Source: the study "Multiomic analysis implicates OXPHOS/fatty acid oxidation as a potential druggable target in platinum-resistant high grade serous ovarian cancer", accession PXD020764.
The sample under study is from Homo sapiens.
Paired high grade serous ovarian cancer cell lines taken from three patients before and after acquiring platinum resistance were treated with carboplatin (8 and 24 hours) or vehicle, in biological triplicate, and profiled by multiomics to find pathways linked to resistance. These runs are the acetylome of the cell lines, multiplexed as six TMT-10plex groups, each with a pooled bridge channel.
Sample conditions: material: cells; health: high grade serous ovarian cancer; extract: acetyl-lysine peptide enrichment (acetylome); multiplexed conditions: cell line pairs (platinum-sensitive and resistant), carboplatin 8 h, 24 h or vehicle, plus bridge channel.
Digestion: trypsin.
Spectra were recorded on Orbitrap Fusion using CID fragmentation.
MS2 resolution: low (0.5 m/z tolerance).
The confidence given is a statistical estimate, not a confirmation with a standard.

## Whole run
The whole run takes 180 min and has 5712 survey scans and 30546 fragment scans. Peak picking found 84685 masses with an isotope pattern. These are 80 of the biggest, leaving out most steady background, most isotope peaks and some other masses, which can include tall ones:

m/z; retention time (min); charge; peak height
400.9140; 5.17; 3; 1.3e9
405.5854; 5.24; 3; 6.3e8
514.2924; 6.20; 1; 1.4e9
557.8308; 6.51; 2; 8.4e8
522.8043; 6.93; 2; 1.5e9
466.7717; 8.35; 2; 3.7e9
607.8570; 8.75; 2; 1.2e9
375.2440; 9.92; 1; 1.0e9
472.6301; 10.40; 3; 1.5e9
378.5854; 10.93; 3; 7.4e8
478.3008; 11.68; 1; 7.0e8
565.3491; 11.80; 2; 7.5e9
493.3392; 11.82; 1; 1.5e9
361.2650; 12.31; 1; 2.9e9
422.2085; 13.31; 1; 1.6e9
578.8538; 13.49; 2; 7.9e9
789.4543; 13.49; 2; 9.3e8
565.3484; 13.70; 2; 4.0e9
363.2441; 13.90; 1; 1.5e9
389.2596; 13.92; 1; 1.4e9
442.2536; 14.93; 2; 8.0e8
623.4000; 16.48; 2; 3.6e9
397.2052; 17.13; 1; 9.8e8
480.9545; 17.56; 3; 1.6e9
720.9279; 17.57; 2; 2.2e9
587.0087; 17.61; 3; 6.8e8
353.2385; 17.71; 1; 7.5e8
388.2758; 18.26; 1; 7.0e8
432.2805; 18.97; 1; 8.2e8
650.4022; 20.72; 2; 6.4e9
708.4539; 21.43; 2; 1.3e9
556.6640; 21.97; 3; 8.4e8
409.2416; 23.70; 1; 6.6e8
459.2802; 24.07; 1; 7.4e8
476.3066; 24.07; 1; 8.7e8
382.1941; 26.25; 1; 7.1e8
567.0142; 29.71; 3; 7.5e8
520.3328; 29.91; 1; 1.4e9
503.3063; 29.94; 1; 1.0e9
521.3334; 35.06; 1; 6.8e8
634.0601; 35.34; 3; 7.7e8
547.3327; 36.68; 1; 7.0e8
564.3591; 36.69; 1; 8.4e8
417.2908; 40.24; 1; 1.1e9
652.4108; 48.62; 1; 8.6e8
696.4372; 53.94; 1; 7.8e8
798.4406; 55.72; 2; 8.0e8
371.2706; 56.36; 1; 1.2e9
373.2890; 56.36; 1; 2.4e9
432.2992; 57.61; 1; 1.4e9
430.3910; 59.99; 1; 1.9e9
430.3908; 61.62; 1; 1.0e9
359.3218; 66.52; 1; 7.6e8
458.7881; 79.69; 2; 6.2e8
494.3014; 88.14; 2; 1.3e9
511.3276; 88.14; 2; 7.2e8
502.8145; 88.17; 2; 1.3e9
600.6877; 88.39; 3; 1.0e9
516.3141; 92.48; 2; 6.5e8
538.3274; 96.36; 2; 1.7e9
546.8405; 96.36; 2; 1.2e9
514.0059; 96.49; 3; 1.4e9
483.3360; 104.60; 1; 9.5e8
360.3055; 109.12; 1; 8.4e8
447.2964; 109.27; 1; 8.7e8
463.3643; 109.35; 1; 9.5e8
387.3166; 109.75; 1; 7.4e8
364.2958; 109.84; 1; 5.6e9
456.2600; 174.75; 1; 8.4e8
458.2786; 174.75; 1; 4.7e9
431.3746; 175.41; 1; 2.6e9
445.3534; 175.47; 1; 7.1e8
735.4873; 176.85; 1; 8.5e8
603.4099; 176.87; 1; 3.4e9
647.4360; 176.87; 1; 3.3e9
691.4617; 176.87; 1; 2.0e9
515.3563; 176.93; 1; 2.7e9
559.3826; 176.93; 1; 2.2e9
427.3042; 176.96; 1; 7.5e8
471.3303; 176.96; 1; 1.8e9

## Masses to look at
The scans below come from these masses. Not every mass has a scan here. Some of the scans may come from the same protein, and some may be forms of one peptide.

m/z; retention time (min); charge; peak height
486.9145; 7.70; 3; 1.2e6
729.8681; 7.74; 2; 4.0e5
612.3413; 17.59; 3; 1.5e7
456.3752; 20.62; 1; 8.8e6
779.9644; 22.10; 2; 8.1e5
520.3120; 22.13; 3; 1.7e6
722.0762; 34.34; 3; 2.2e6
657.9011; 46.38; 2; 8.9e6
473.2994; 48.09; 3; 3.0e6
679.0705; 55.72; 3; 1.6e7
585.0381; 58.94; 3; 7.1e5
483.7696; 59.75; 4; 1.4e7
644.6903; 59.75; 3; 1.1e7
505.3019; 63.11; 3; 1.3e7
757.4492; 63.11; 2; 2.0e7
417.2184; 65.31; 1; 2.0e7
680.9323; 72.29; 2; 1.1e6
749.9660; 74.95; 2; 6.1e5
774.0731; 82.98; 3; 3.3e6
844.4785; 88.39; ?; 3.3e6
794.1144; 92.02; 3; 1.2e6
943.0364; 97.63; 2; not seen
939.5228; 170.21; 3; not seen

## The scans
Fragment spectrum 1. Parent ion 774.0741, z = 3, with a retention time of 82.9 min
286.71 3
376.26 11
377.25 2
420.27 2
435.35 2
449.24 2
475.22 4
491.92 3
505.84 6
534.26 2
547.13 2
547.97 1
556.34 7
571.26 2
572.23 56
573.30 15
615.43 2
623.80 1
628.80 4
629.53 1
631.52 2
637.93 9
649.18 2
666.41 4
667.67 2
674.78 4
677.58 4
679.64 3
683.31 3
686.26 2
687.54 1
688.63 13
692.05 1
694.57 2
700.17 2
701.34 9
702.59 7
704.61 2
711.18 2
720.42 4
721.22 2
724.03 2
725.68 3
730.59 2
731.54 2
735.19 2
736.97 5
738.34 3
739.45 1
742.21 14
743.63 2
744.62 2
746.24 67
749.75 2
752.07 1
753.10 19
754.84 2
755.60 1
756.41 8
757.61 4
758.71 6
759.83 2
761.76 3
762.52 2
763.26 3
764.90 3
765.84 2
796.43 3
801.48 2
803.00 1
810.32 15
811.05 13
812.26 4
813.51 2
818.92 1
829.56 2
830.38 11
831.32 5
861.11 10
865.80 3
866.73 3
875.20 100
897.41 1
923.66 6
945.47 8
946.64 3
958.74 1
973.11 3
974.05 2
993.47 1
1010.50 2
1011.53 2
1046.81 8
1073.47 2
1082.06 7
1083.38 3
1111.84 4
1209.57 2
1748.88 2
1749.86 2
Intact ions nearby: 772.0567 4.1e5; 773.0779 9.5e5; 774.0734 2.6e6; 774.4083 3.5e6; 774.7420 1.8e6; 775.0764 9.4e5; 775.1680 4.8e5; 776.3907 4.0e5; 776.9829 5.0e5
Rank 1: [TMT6plex]-RGFC[Carbamidomethyl]FITYTDEEPVK[TMT6plex] - 0.99
From: Heterogeneous nuclear ribonucleoprotein D-like (HNRNPDL, O14979)
Annotated peaks:
y1	376.26
y1 13C	377.25
b5(2+)	449.24
y2	475.22
b6(2+)	505.84
b7(2+)	556.34
y3	572.23
b8-H2O(2+)	628.80
b8(2+)	637.93
y4-H2O	683.31
b9(2+)	688.63
y4	701.34
b10(2+)	746.24
b11(2+)	810.32
y5	830.38
y5 13C	831.32
b12(2+)	875.20
y6	945.47
y6 13C	946.64
b14(2+)	973.11
b6	1010.50
b6 13C	1011.53
y8	1209.57

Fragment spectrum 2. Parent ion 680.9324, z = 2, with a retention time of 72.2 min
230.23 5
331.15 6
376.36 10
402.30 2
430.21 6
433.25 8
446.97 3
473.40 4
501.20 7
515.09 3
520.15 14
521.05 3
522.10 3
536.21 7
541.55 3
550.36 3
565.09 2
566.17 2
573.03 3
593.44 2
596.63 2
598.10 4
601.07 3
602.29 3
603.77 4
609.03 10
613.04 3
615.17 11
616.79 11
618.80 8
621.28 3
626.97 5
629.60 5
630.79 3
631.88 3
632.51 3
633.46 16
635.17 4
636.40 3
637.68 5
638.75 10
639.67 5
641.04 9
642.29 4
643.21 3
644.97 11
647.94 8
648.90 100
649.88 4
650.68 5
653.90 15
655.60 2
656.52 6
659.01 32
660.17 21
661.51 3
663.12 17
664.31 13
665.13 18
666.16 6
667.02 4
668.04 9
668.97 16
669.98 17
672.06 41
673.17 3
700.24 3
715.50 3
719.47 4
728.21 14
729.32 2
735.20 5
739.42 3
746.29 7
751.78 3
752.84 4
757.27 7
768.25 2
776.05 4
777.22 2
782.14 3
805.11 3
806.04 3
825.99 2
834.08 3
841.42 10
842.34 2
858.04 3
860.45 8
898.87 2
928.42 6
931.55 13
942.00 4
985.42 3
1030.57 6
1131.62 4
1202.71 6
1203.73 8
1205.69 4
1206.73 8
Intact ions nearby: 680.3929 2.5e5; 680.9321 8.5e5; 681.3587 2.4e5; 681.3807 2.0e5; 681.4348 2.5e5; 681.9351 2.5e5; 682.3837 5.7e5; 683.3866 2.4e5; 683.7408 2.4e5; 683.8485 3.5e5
Rank 1: [TMT6plex]-TVANLLSGK[TMT6plex] - 0.99
From: Treacle protein (TCOF1, Q13428)
Annotated peaks:
b1	331.15
y1	376.36
a2	402.30
b2	430.21
y2	433.25
b3	501.20
y3	520.15
y3 13C	521.05
b4	615.17
y4	633.46
precursor-H2O(2+)	672.06
b5	728.21
b6	841.42
y6	860.45
b7	928.42
y7	931.55
b8	985.42
y8	1030.57

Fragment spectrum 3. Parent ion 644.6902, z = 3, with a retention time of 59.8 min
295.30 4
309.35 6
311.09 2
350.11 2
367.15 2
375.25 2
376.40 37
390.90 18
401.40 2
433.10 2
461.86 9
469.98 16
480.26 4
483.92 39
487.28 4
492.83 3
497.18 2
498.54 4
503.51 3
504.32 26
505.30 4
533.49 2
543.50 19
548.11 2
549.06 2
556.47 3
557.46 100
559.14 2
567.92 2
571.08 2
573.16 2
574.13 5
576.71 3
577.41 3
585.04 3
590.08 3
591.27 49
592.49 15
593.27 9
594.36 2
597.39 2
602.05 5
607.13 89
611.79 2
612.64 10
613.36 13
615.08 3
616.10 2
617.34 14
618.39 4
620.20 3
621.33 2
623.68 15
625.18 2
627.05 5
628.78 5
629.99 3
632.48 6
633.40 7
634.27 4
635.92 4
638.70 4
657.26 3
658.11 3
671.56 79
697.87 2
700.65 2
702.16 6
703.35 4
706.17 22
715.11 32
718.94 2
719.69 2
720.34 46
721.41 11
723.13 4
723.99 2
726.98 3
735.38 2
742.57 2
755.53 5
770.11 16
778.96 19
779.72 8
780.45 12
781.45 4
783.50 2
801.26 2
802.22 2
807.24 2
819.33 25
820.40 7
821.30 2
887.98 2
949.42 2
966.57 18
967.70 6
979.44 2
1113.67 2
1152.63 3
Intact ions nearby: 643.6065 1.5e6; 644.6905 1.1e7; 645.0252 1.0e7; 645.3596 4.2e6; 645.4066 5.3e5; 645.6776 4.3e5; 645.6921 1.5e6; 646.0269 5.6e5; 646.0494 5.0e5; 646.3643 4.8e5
Rank 1: [TMT6plex]-HLHYWFVESQK[TMT6plex] - 0.99
From: Lysosomal protective protein (CTSA, P10619)
Annotated peaks:
y1	376.40
b4(2+)	390.90
b2	480.26
y6(2+) or b5(2+)	483.92
y2	504.32
y2 13C	505.30
b6(2+)	557.46
y3	591.27
b7(2+)	607.13
b3	617.34
b3 13C	618.39
b8(2+)	671.56
b9-H2O(2+)	706.17
b9(2+)	715.11
y4	720.34
y4 13C	721.41
y9(2+)	726.98
b10-H2O(2+)	770.11
b10(2+)	778.96
b4	780.45
b4 13C	781.45
y10(2+)	783.50
y5	819.33
y5 13C	820.40
y6 or b5	966.57
y7	1152.63

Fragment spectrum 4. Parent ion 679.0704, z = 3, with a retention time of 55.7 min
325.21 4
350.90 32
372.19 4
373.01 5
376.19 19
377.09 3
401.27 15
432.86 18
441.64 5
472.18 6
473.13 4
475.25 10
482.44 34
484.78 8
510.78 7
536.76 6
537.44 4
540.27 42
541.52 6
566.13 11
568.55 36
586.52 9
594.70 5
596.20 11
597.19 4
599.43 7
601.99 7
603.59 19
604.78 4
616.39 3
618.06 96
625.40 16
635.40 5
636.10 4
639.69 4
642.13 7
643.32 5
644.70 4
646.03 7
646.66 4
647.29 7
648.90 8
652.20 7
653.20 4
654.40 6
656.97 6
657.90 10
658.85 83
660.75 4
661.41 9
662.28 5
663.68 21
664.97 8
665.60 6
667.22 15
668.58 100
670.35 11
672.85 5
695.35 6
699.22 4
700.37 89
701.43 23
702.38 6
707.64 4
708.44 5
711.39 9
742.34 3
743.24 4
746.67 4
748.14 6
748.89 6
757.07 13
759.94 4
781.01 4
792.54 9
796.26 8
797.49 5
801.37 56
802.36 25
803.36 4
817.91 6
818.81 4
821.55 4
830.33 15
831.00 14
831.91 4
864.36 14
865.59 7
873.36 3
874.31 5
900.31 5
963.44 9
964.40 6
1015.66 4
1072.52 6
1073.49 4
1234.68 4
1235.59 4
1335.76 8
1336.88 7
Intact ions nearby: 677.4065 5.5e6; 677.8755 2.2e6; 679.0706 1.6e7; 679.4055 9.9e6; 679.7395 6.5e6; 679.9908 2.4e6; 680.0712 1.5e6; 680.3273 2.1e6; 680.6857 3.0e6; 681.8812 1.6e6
Rank 1: [TMT6plex]-AAPAPGK[Acetyl]VGDVTPQVK[TMT6plex] - 0.99
From: Treacle protein (TCOF1, Q13428)
Annotated peaks:
y4(2+)	350.90
b2	372.19
y1	376.19
y1 13C	377.09
y5(2+)	401.27
b7(2+)	432.86
y2	475.25
b8(2+)	482.44
b9(2+)	510.78
y8(2+)	536.76
b4	540.27
b10(2+)	568.55
y9(2+)	586.52
b11(2+)	618.06
b12(2+)	668.58
y4	700.37
y4 13C	701.43
y5	801.37
y5 13C	802.36
b15(2+)	830.33
b7	864.36
b8	963.44
b8 13C	964.40
y7	1015.66
y8	1072.52
y8 13C	1073.49
b11	1234.68
b12	1335.76
b12 13C	1336.88

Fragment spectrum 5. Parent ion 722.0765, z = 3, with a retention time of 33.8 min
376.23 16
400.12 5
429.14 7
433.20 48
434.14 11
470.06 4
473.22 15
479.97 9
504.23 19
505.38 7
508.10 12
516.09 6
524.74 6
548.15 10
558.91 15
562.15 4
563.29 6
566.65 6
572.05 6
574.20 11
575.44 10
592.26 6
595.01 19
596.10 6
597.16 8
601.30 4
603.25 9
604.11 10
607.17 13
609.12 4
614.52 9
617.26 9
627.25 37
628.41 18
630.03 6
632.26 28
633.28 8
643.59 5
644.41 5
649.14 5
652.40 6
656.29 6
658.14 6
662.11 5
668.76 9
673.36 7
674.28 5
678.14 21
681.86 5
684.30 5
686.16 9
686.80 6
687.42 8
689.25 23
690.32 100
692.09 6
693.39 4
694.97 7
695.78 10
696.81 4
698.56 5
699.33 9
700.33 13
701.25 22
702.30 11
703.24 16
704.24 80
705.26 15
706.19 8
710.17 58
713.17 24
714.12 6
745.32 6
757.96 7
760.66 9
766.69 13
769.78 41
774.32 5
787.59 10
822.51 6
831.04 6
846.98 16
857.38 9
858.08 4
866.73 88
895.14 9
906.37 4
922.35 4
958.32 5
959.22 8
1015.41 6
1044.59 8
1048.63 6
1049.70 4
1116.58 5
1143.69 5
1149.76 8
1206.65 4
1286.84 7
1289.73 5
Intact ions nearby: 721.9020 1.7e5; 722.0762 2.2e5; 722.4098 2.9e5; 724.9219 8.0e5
Rank 1: [TMT6plex]-GAAPTPPGK[Acetyl]TGPSAAQAGK[TMT6plex] - 0.99
From: Treacle protein (TCOF1, Q13428)
Annotated peaks:
y1	376.23
b3	429.14
y2	433.20
y2 13C	434.14
y8(2+)	479.97
y3	504.23
y3 13C	505.38
y9(2+)	508.10
b9(2+)	524.74
y10(2+)	558.91
b5	627.25
b5 13C	628.41
y4	632.26
y4 13C	633.28
b12(2+)	652.40
b13(2+)	695.78
y5	703.24
b15(2+)	766.69
y14(2+)	769.78
y6	774.32
b16(2+)	831.04
b17-H2O(2+)	857.38
b17(2+)	866.73
b18(2+) or y17-H2O(2+)	895.14
y9	1015.41
b9	1048.63
b9 13C	1049.70
y10	1116.58
b11	1206.65

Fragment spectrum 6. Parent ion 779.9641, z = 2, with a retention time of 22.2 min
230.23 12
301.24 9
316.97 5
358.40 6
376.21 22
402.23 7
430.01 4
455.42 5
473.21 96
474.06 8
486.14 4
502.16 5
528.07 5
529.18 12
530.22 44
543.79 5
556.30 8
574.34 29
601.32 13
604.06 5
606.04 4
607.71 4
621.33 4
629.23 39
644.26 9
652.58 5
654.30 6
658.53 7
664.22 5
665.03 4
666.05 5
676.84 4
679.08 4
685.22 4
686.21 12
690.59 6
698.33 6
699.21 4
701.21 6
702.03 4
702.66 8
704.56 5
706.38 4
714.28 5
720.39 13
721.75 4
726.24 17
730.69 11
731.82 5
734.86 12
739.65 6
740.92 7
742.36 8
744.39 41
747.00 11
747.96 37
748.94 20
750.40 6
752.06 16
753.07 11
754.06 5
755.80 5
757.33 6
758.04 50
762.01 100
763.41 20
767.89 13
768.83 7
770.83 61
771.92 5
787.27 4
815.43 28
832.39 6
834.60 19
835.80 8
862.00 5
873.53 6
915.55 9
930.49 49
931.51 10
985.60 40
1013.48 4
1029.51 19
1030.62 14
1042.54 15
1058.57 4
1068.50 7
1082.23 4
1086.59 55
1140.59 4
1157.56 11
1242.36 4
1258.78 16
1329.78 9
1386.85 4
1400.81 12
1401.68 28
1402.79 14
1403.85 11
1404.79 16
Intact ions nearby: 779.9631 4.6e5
Rank 1: [TMT6plex]-ATQVGEK[Acetyl]TPK[TMT6plex] - 0.99
From: Vasodilator-stimulated phosphoprotein (VASP, P50552)
Annotated peaks:
b1	301.24
y1	376.21
b2	402.23
y2	473.21
y2 13C	474.06
b3	530.22
y3-H2O	556.30
y3	574.34
a4	601.32
b4	629.23
b5	686.21
y4	744.39
precursor-H2O(2+)	770.83
b6	815.43
y5	873.53
y6	930.49
y6 13C	931.51
b7	985.60
y7	1029.51
y7 13C	1030.62
a8	1058.57
b8-H2O	1068.50
b8	1086.59
y8-NH3	1140.59
y8	1157.56
y9	1258.78

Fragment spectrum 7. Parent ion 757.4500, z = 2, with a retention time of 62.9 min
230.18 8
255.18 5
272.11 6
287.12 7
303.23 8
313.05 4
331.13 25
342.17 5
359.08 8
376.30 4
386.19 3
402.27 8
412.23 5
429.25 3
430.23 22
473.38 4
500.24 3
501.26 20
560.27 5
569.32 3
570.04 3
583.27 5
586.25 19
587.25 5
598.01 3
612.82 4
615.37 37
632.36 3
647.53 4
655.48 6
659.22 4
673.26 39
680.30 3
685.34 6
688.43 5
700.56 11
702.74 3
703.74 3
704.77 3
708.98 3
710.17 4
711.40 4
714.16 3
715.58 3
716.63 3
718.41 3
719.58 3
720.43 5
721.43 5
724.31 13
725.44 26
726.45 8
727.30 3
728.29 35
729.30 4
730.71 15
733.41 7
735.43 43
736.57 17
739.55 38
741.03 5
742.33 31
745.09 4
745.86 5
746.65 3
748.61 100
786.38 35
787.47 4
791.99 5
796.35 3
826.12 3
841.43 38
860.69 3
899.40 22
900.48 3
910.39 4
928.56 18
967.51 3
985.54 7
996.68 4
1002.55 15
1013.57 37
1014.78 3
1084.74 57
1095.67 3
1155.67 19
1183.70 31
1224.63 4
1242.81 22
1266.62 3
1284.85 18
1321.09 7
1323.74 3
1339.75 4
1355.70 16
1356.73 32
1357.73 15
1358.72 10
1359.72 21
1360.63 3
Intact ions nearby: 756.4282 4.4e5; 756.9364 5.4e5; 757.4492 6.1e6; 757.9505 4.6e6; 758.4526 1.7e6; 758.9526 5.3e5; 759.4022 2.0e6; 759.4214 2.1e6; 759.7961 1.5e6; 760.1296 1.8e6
Compared with scan 2, this peptide measures about 153.04 Da heavier. The peaks in common include scan 2's b1, b2, b3, b4, b5, b6, b7 and b8. Moved by the same mass: scan 2's y2 to 586.25 (y5 here), y3 to 673.26 (y6 here), y4 to 786.38 (y7 here), y6 to 1013.57 (y9 here), y7 to 1084.74 (y10 here).
Rank 1: [TMT6plex]-TVANLLSGK[Acetyl]SPR - 0.99
From: Treacle protein (TCOF1, Q13428)
Annotated peaks:
y2-NH3	255.18
y2	272.11
a1	303.23
b1	331.13
y3-NH3	342.17
y3	359.08
a2	402.27
b2-H2O	412.23
b2	430.23
b3	501.26
y5	586.25
b4	615.37
y6	673.26
b5-NH3	711.40
b5	728.29
b5 13C	729.30
precursor-H2O(2+)	748.61
y7	786.38
y7 13C	787.47
b6	841.43
y8	899.40
b7	928.56
b8-H2O	967.51
b8	985.54
y9	1013.57
y10	1084.74
b9	1155.67
y11	1183.70
b10-H2O	1224.63
b10	1242.81
b11	1339.75

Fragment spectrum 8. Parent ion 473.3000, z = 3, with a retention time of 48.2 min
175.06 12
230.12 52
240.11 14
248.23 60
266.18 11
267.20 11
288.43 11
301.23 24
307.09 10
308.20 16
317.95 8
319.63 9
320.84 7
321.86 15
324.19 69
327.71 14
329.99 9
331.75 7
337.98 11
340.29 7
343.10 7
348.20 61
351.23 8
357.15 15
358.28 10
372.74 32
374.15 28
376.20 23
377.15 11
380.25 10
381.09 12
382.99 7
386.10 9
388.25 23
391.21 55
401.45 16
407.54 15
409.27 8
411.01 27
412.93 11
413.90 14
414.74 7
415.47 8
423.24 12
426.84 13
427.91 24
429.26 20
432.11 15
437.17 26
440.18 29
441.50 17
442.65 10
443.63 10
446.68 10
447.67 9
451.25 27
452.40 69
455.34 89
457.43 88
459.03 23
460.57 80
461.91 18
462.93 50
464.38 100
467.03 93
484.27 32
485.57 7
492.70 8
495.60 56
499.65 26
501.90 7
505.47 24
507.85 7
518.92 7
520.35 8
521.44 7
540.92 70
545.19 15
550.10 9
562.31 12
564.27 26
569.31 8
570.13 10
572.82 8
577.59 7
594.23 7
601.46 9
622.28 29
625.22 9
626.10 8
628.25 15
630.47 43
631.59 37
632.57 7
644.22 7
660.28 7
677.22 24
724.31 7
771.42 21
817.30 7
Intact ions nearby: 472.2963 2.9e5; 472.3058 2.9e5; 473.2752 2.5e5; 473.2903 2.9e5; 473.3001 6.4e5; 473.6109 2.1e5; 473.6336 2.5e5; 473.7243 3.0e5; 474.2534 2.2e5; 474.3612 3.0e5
Rank 1: [TMT6plex]-RQQVLLLYR - 0.99
From: LYR motif-containing protein 2 (LYRM2, Q9NU23)
Annotated peaks:
y1	175.06
b3(2+)	321.86
b5(2+)	427.91
y3	451.25
b6(2+)	484.27
b7(2+)	540.92
y4	564.27

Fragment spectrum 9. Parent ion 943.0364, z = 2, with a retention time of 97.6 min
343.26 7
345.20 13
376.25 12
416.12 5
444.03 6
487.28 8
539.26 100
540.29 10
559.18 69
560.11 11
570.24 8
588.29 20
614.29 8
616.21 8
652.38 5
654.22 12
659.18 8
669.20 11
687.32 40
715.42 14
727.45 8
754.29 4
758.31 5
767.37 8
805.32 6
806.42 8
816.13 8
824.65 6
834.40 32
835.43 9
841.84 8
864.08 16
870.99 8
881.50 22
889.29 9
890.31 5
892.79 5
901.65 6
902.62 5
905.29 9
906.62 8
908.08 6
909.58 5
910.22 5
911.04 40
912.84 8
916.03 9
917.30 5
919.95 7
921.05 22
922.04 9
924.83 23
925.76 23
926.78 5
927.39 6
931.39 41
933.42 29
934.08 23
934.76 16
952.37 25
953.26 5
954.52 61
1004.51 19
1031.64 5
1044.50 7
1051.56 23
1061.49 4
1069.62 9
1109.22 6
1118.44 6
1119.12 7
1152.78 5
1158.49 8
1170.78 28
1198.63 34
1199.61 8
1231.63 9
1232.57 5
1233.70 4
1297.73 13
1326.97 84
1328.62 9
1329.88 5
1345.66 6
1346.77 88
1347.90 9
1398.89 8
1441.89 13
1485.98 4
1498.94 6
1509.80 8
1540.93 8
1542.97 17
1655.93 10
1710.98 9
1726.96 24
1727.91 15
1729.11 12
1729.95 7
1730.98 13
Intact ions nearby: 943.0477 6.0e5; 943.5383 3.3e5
Rank 1: [TMT6plex]-DVDGVTDINLGK[Acetyl]LVR - 0.99
From: Monofunctional C1-tetrahydrofolate synthase, mitochondrial (MTHFD1L, Q6UB35)
Annotated peaks:
b1	345.20
a2	416.12
b2	444.03
y4-H2O	539.26
y4-H2O 13C	540.29
b3	559.18
b3 13C	560.11
a4	588.29
y5	614.29
b4	616.21
a5	687.32
b5	715.42
y6	727.45
b6	816.13
b7	931.39
precursor-H2O(2+)	934.08
y8	954.52
b8	1044.50
y9-H2O	1051.56
y9	1069.62
b9	1158.49
y10	1170.78
y12	1326.97
b11	1328.62
y13	1441.89
b12	1498.94
y14	1540.93
b14	1710.98

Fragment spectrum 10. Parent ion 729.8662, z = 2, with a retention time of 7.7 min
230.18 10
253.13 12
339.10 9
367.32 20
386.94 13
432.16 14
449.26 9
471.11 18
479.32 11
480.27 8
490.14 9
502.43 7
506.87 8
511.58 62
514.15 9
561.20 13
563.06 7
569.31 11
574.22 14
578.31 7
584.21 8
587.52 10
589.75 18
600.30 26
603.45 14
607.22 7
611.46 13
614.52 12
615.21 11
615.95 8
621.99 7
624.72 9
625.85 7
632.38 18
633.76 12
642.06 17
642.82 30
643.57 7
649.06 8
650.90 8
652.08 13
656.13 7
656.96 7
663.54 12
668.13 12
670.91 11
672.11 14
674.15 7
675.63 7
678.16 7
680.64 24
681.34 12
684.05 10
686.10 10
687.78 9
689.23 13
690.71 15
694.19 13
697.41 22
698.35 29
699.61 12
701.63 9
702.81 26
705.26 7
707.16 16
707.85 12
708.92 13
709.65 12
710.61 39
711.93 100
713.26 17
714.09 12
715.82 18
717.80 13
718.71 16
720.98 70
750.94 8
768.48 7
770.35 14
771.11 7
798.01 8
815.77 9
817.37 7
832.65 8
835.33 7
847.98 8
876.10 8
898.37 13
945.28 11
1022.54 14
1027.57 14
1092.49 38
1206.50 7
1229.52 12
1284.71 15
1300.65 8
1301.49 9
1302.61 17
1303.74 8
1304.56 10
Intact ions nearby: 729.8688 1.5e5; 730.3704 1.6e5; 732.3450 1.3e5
Rank 1: [TMT6plex]-HFQQQEQER - 0.99
From: MAP7 domain-containing protein 1 (MAP7D1, Q3KQU3)
Annotated peaks:
b1	367.32
y3	432.16
y4	561.20
a3	614.52
b8(2+)	642.82
y5	689.23
precursor-H2O(2+)	720.98
b4	770.35
y6	817.37
b5	898.37
y7	945.28
b6	1027.57
y8	1092.49
b8	1284.71

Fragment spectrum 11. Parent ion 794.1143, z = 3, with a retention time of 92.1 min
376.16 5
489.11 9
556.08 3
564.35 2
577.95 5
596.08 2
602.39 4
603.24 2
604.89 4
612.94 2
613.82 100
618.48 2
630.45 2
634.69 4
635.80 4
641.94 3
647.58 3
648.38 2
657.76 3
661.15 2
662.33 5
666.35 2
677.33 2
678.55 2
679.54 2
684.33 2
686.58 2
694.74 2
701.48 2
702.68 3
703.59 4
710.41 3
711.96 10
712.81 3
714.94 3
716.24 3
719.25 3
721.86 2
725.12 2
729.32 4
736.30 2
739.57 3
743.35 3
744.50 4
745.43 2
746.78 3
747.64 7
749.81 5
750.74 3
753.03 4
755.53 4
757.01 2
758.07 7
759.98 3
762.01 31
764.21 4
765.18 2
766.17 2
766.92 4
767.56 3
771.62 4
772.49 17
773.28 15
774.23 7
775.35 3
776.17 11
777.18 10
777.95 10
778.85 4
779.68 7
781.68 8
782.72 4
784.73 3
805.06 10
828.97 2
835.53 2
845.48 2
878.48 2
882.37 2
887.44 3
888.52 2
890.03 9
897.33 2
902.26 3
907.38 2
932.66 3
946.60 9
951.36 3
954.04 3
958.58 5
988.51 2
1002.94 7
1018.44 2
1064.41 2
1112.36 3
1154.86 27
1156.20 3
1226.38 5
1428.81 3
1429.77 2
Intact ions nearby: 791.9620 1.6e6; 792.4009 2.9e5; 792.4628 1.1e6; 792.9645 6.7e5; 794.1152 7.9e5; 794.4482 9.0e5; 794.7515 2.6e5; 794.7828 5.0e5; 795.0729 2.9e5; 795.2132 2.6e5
Rank 1: [TMT6plex]-DRYYGINDPVADK[Acetyl]LLK[TMT6plex] - 0.99
From: Pre-mRNA-splicing factor RBM22 (RBM22, Q9NW64)
Annotated peaks:
y1	376.16
y2	489.11
y3	602.39
b8(2+)	613.82
b10(2+)	711.96
y4	772.49
b12(2+)	805.06
y5	887.44
y5 13C	888.52
b13(2+)	890.03
b14(2+)	946.60
y6	958.58
y8	1154.86
b8	1226.38

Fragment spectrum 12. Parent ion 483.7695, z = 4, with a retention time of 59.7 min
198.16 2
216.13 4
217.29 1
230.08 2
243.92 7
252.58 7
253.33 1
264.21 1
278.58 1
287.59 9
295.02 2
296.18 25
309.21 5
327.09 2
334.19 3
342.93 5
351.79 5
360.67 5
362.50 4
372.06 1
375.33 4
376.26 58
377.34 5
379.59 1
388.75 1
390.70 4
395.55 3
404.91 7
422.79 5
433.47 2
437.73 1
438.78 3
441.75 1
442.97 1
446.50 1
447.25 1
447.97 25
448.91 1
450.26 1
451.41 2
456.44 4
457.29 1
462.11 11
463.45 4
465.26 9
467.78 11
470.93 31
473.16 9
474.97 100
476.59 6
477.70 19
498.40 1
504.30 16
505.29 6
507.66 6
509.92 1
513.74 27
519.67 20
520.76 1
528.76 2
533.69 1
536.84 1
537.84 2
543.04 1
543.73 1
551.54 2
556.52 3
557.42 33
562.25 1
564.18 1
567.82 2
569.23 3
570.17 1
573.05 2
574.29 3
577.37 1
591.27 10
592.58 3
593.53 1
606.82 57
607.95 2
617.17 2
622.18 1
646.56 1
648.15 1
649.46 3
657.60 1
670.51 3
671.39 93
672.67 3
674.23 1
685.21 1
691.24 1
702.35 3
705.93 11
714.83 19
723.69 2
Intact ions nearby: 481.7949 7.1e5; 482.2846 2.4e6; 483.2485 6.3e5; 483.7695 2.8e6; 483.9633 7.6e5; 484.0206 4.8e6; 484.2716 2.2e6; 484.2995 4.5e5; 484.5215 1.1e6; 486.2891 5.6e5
The same neutral mass as scan 3, in a different charge state and at about the same time. Recurring here: that scan's b6(2+), b7(2+), b8(2+), b9(2+), y1, y2 and y3.
Rank 1: [TMT6plex]-HLHYWFVESQK[TMT6plex] - 0.98
From: Lysosomal protective protein (CTSA, P10619)
Annotated peaks:
y3(2+)	296.18
y1	376.26
y1 13C	377.34
b8(3+)	447.97
b5-H2O(2+) or y6-H2O(2+)	474.97
y2	504.30
y2 13C	505.29
b10(3+)	519.67
b6(2+)	557.42
y3	591.27
b7(2+)	606.82
b8(2+)	671.39
y4-H2O	702.35
b9-H2O(2+)	705.93
b9(2+)	714.83

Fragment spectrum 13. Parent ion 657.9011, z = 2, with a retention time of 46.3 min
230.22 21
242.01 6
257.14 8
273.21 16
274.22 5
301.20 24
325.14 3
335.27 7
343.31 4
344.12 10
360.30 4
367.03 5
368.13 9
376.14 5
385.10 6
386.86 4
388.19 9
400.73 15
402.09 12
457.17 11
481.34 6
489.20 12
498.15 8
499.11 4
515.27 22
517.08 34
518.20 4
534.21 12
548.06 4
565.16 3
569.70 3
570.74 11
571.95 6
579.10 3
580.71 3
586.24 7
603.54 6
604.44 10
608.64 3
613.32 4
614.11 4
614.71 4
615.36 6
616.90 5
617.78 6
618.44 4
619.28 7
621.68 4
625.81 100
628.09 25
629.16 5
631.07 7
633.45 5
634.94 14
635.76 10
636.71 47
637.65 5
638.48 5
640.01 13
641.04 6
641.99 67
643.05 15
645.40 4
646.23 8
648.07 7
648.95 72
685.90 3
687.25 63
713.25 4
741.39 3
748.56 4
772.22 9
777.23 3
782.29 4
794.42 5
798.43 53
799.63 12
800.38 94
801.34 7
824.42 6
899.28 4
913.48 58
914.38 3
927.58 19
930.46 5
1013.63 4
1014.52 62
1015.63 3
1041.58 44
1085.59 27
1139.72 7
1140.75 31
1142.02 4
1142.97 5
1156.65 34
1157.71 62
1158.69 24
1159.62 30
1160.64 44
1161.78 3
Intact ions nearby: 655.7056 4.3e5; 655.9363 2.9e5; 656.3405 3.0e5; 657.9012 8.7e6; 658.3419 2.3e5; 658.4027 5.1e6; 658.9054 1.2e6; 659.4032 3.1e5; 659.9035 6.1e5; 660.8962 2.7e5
Rank 1: [TMT6plex]-ASEK[Acetyl]ILQVR - 0.99
From: Treacle protein (TCOF1, Q13428)
Annotated peaks:
y2-NH3	257.14
a1	273.21
b1	301.20
b4(2+)	344.12
b2	388.19
b5(2+)	400.73
y3	402.09
b6(2+)	457.17
a3	489.20
y4-NH3	498.15
y4	515.27
b3	517.08
b3 13C	518.20
b8(2+)	570.74
precursor-H2O(2+)	648.95
b4	687.25
b5-H2O	782.29
y6	798.43
b5	800.38
b5 13C	801.34
b6	913.48
b6 13C	914.38
y7	927.58
y8	1014.52
y8 13C	1015.63
b7	1041.58
b8	1140.75

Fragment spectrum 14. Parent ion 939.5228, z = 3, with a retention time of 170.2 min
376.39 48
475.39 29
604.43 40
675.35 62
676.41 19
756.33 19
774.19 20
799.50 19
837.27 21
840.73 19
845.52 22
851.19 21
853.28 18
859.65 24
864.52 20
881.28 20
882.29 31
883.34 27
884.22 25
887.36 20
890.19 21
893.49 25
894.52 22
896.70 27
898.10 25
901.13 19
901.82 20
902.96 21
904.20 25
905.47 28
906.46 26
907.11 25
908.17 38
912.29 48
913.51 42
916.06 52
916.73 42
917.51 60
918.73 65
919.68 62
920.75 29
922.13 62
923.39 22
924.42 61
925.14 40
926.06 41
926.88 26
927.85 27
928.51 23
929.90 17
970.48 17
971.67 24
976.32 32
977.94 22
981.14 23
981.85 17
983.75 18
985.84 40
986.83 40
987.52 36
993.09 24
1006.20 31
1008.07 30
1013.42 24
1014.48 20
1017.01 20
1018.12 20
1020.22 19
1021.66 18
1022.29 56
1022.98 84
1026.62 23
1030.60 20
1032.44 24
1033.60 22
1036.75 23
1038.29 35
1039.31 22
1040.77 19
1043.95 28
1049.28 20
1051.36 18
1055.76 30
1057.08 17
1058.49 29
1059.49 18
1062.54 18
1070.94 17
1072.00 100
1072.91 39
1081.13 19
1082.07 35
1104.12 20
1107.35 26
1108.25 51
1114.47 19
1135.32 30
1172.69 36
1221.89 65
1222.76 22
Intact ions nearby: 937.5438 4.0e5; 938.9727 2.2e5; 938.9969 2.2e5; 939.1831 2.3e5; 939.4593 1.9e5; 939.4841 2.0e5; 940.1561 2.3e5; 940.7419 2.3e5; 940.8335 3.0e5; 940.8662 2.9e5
Rank 1: [TMT6plex]-LSLEPLPC[Carbamidomethyl]YQLELDAAVAEVK[TMT6plex] - 0.90
From: NudC domain-containing protein 1 (NUDCD1, Q96RS6)
Annotated peaks:
y1	376.39
y2	475.39
y3	604.43
y4	675.35
y4 13C	676.41
b12(2+)	837.27
y6	845.52
b13(2+)	893.49
y7	916.73
b16(2+)	1022.29
b17(2+)	1072.00
b18(2+)	1107.35

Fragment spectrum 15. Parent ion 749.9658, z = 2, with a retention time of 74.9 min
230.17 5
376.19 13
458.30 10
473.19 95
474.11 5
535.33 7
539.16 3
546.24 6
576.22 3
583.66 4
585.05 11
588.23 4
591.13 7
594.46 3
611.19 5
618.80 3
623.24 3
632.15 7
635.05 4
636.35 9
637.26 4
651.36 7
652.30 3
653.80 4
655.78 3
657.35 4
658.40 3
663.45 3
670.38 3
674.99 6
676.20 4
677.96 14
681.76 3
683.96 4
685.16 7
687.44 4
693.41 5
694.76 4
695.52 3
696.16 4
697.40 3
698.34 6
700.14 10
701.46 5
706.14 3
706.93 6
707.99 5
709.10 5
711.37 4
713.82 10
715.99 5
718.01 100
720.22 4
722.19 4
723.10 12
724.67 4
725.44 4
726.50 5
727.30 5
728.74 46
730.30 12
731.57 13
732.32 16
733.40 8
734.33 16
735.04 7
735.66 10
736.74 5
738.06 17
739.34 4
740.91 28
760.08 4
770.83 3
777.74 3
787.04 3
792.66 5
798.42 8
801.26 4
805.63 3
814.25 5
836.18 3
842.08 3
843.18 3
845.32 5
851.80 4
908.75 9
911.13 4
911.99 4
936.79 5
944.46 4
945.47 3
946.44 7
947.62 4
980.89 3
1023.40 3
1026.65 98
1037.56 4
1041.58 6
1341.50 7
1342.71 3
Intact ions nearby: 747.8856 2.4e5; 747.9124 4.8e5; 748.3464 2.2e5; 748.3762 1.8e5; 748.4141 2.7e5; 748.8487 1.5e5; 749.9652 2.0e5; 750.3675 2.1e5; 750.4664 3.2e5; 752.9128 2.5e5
Rank 1: [TMT6plex]-LDGK[Acetyl]LIDPK[TMT6plex] - 0.65
From: Heterogeneous nuclear ribonucleoprotein D-like (HNRNPDL, O14979), if the peptide is right
Annotated peaks:
y1	376.19
b2	458.30
y2	473.19
y2 13C	474.11
y3	588.23
y4	701.46
precursor-H2O(2+)	740.91
b5	798.42
b7	1026.65
y7	1041.58

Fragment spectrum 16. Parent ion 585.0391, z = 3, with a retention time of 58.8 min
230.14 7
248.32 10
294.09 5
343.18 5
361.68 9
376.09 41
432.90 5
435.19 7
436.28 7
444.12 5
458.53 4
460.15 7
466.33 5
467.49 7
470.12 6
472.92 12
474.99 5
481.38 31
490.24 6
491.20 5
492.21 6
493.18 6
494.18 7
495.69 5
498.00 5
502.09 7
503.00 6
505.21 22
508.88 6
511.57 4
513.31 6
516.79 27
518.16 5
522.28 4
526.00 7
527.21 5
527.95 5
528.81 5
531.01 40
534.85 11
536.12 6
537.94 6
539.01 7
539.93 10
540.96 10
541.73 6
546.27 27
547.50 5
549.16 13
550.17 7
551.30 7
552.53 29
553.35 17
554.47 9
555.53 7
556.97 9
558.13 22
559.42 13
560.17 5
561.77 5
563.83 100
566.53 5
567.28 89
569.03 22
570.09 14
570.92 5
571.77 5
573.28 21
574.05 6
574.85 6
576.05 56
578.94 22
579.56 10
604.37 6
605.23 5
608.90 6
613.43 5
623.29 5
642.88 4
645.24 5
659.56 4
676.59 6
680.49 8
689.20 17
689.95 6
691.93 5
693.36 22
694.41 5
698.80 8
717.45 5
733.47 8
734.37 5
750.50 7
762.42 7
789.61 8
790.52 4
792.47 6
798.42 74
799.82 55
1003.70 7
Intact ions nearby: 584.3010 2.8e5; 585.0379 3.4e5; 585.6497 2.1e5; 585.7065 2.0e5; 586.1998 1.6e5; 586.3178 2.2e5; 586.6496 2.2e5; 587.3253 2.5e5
Rank 1: [TMT6plex]-K[TMT6plex]YPNVFK[Acetyl]K[TMT6plex] - 0.98
From: S-adenosylhomocysteine hydrolase-like protein 1 (AHCYL1, O43865)
Annotated peaks:
y1	376.09
b4(2+)	481.38
b5(2+)	531.01
y2	546.27
a1	559.42
precursor-H2O(3+)	578.94
b7(2+)	689.20
y3	693.36
y3 13C	694.41
b2	750.50
y4	792.47

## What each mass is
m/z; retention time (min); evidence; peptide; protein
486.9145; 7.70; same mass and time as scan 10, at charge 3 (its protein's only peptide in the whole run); [TMT6plex]-HFQQQEQER; MAP7D1 (rests on one peptide)
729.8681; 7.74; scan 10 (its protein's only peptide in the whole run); [TMT6plex]-HFQQQEQER; MAP7D1 (rests on one peptide)
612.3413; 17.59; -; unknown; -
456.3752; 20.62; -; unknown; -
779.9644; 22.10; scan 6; [TMT6plex]-ATQVGEK[Acetyl]TPK[TMT6plex]; VASP
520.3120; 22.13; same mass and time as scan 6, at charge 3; [TMT6plex]-ATQVGEK[Acetyl]TPK[TMT6plex]; VASP
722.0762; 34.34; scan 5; [TMT6plex]-GAAPTPPGK[Acetyl]TGPSAAQAGK[TMT6plex]; TCOF1
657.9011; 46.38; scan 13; [TMT6plex]-ASEK[Acetyl]ILQVR; TCOF1
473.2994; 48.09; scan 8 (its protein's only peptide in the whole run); [TMT6plex]-RQQVLLLYR; LYRM2 (rests on one peptide)
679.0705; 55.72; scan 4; [TMT6plex]-AAPAPGK[Acetyl]VGDVTPQVK[TMT6plex]; TCOF1
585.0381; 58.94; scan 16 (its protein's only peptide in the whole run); [TMT6plex]-K[TMT6plex]YPNVFK[Acetyl]K[TMT6plex]; AHCYL1 (rests on one peptide)
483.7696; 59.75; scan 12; [TMT6plex]-HLHYWFVESQK[TMT6plex]; CTSA
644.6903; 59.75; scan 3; [TMT6plex]-HLHYWFVESQK[TMT6plex]; CTSA
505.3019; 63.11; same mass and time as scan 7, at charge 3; [TMT6plex]-TVANLLSGK[Acetyl]SPR; TCOF1
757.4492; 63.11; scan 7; [TMT6plex]-TVANLLSGK[Acetyl]SPR; TCOF1
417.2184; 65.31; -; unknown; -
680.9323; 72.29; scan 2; [TMT6plex]-TVANLLSGK[TMT6plex]; TCOF1
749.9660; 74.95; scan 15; [TMT6plex]-LDGK[Acetyl]LIDPK[TMT6plex] (uncertain); HNRNPDL, if the peptide is right
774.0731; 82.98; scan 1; [TMT6plex]-RGFC[Carbamidomethyl]FITYTDEEPVK[TMT6plex]; HNRNPDL
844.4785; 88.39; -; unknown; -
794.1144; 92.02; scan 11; [TMT6plex]-DRYYGINDPVADK[Acetyl]LLK[TMT6plex]; RBM22
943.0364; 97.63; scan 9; [TMT6plex]-DVDGVTDINLGK[Acetyl]LVR; MTHFD1L
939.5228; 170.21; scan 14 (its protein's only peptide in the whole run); [TMT6plex]-LSLEPLPC[Carbamidomethyl]YQLELDAAVAEVK[TMT6plex]; NUDCD1 (rests on one peptide)

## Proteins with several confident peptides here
- Scans 2, 4, 5, 7 and 13: 5 peptides of Treacle protein (TCOF1, Q13428). These scans cover residues 147-158, 238-253, 293-301 and 910-928 of its 1488 residues.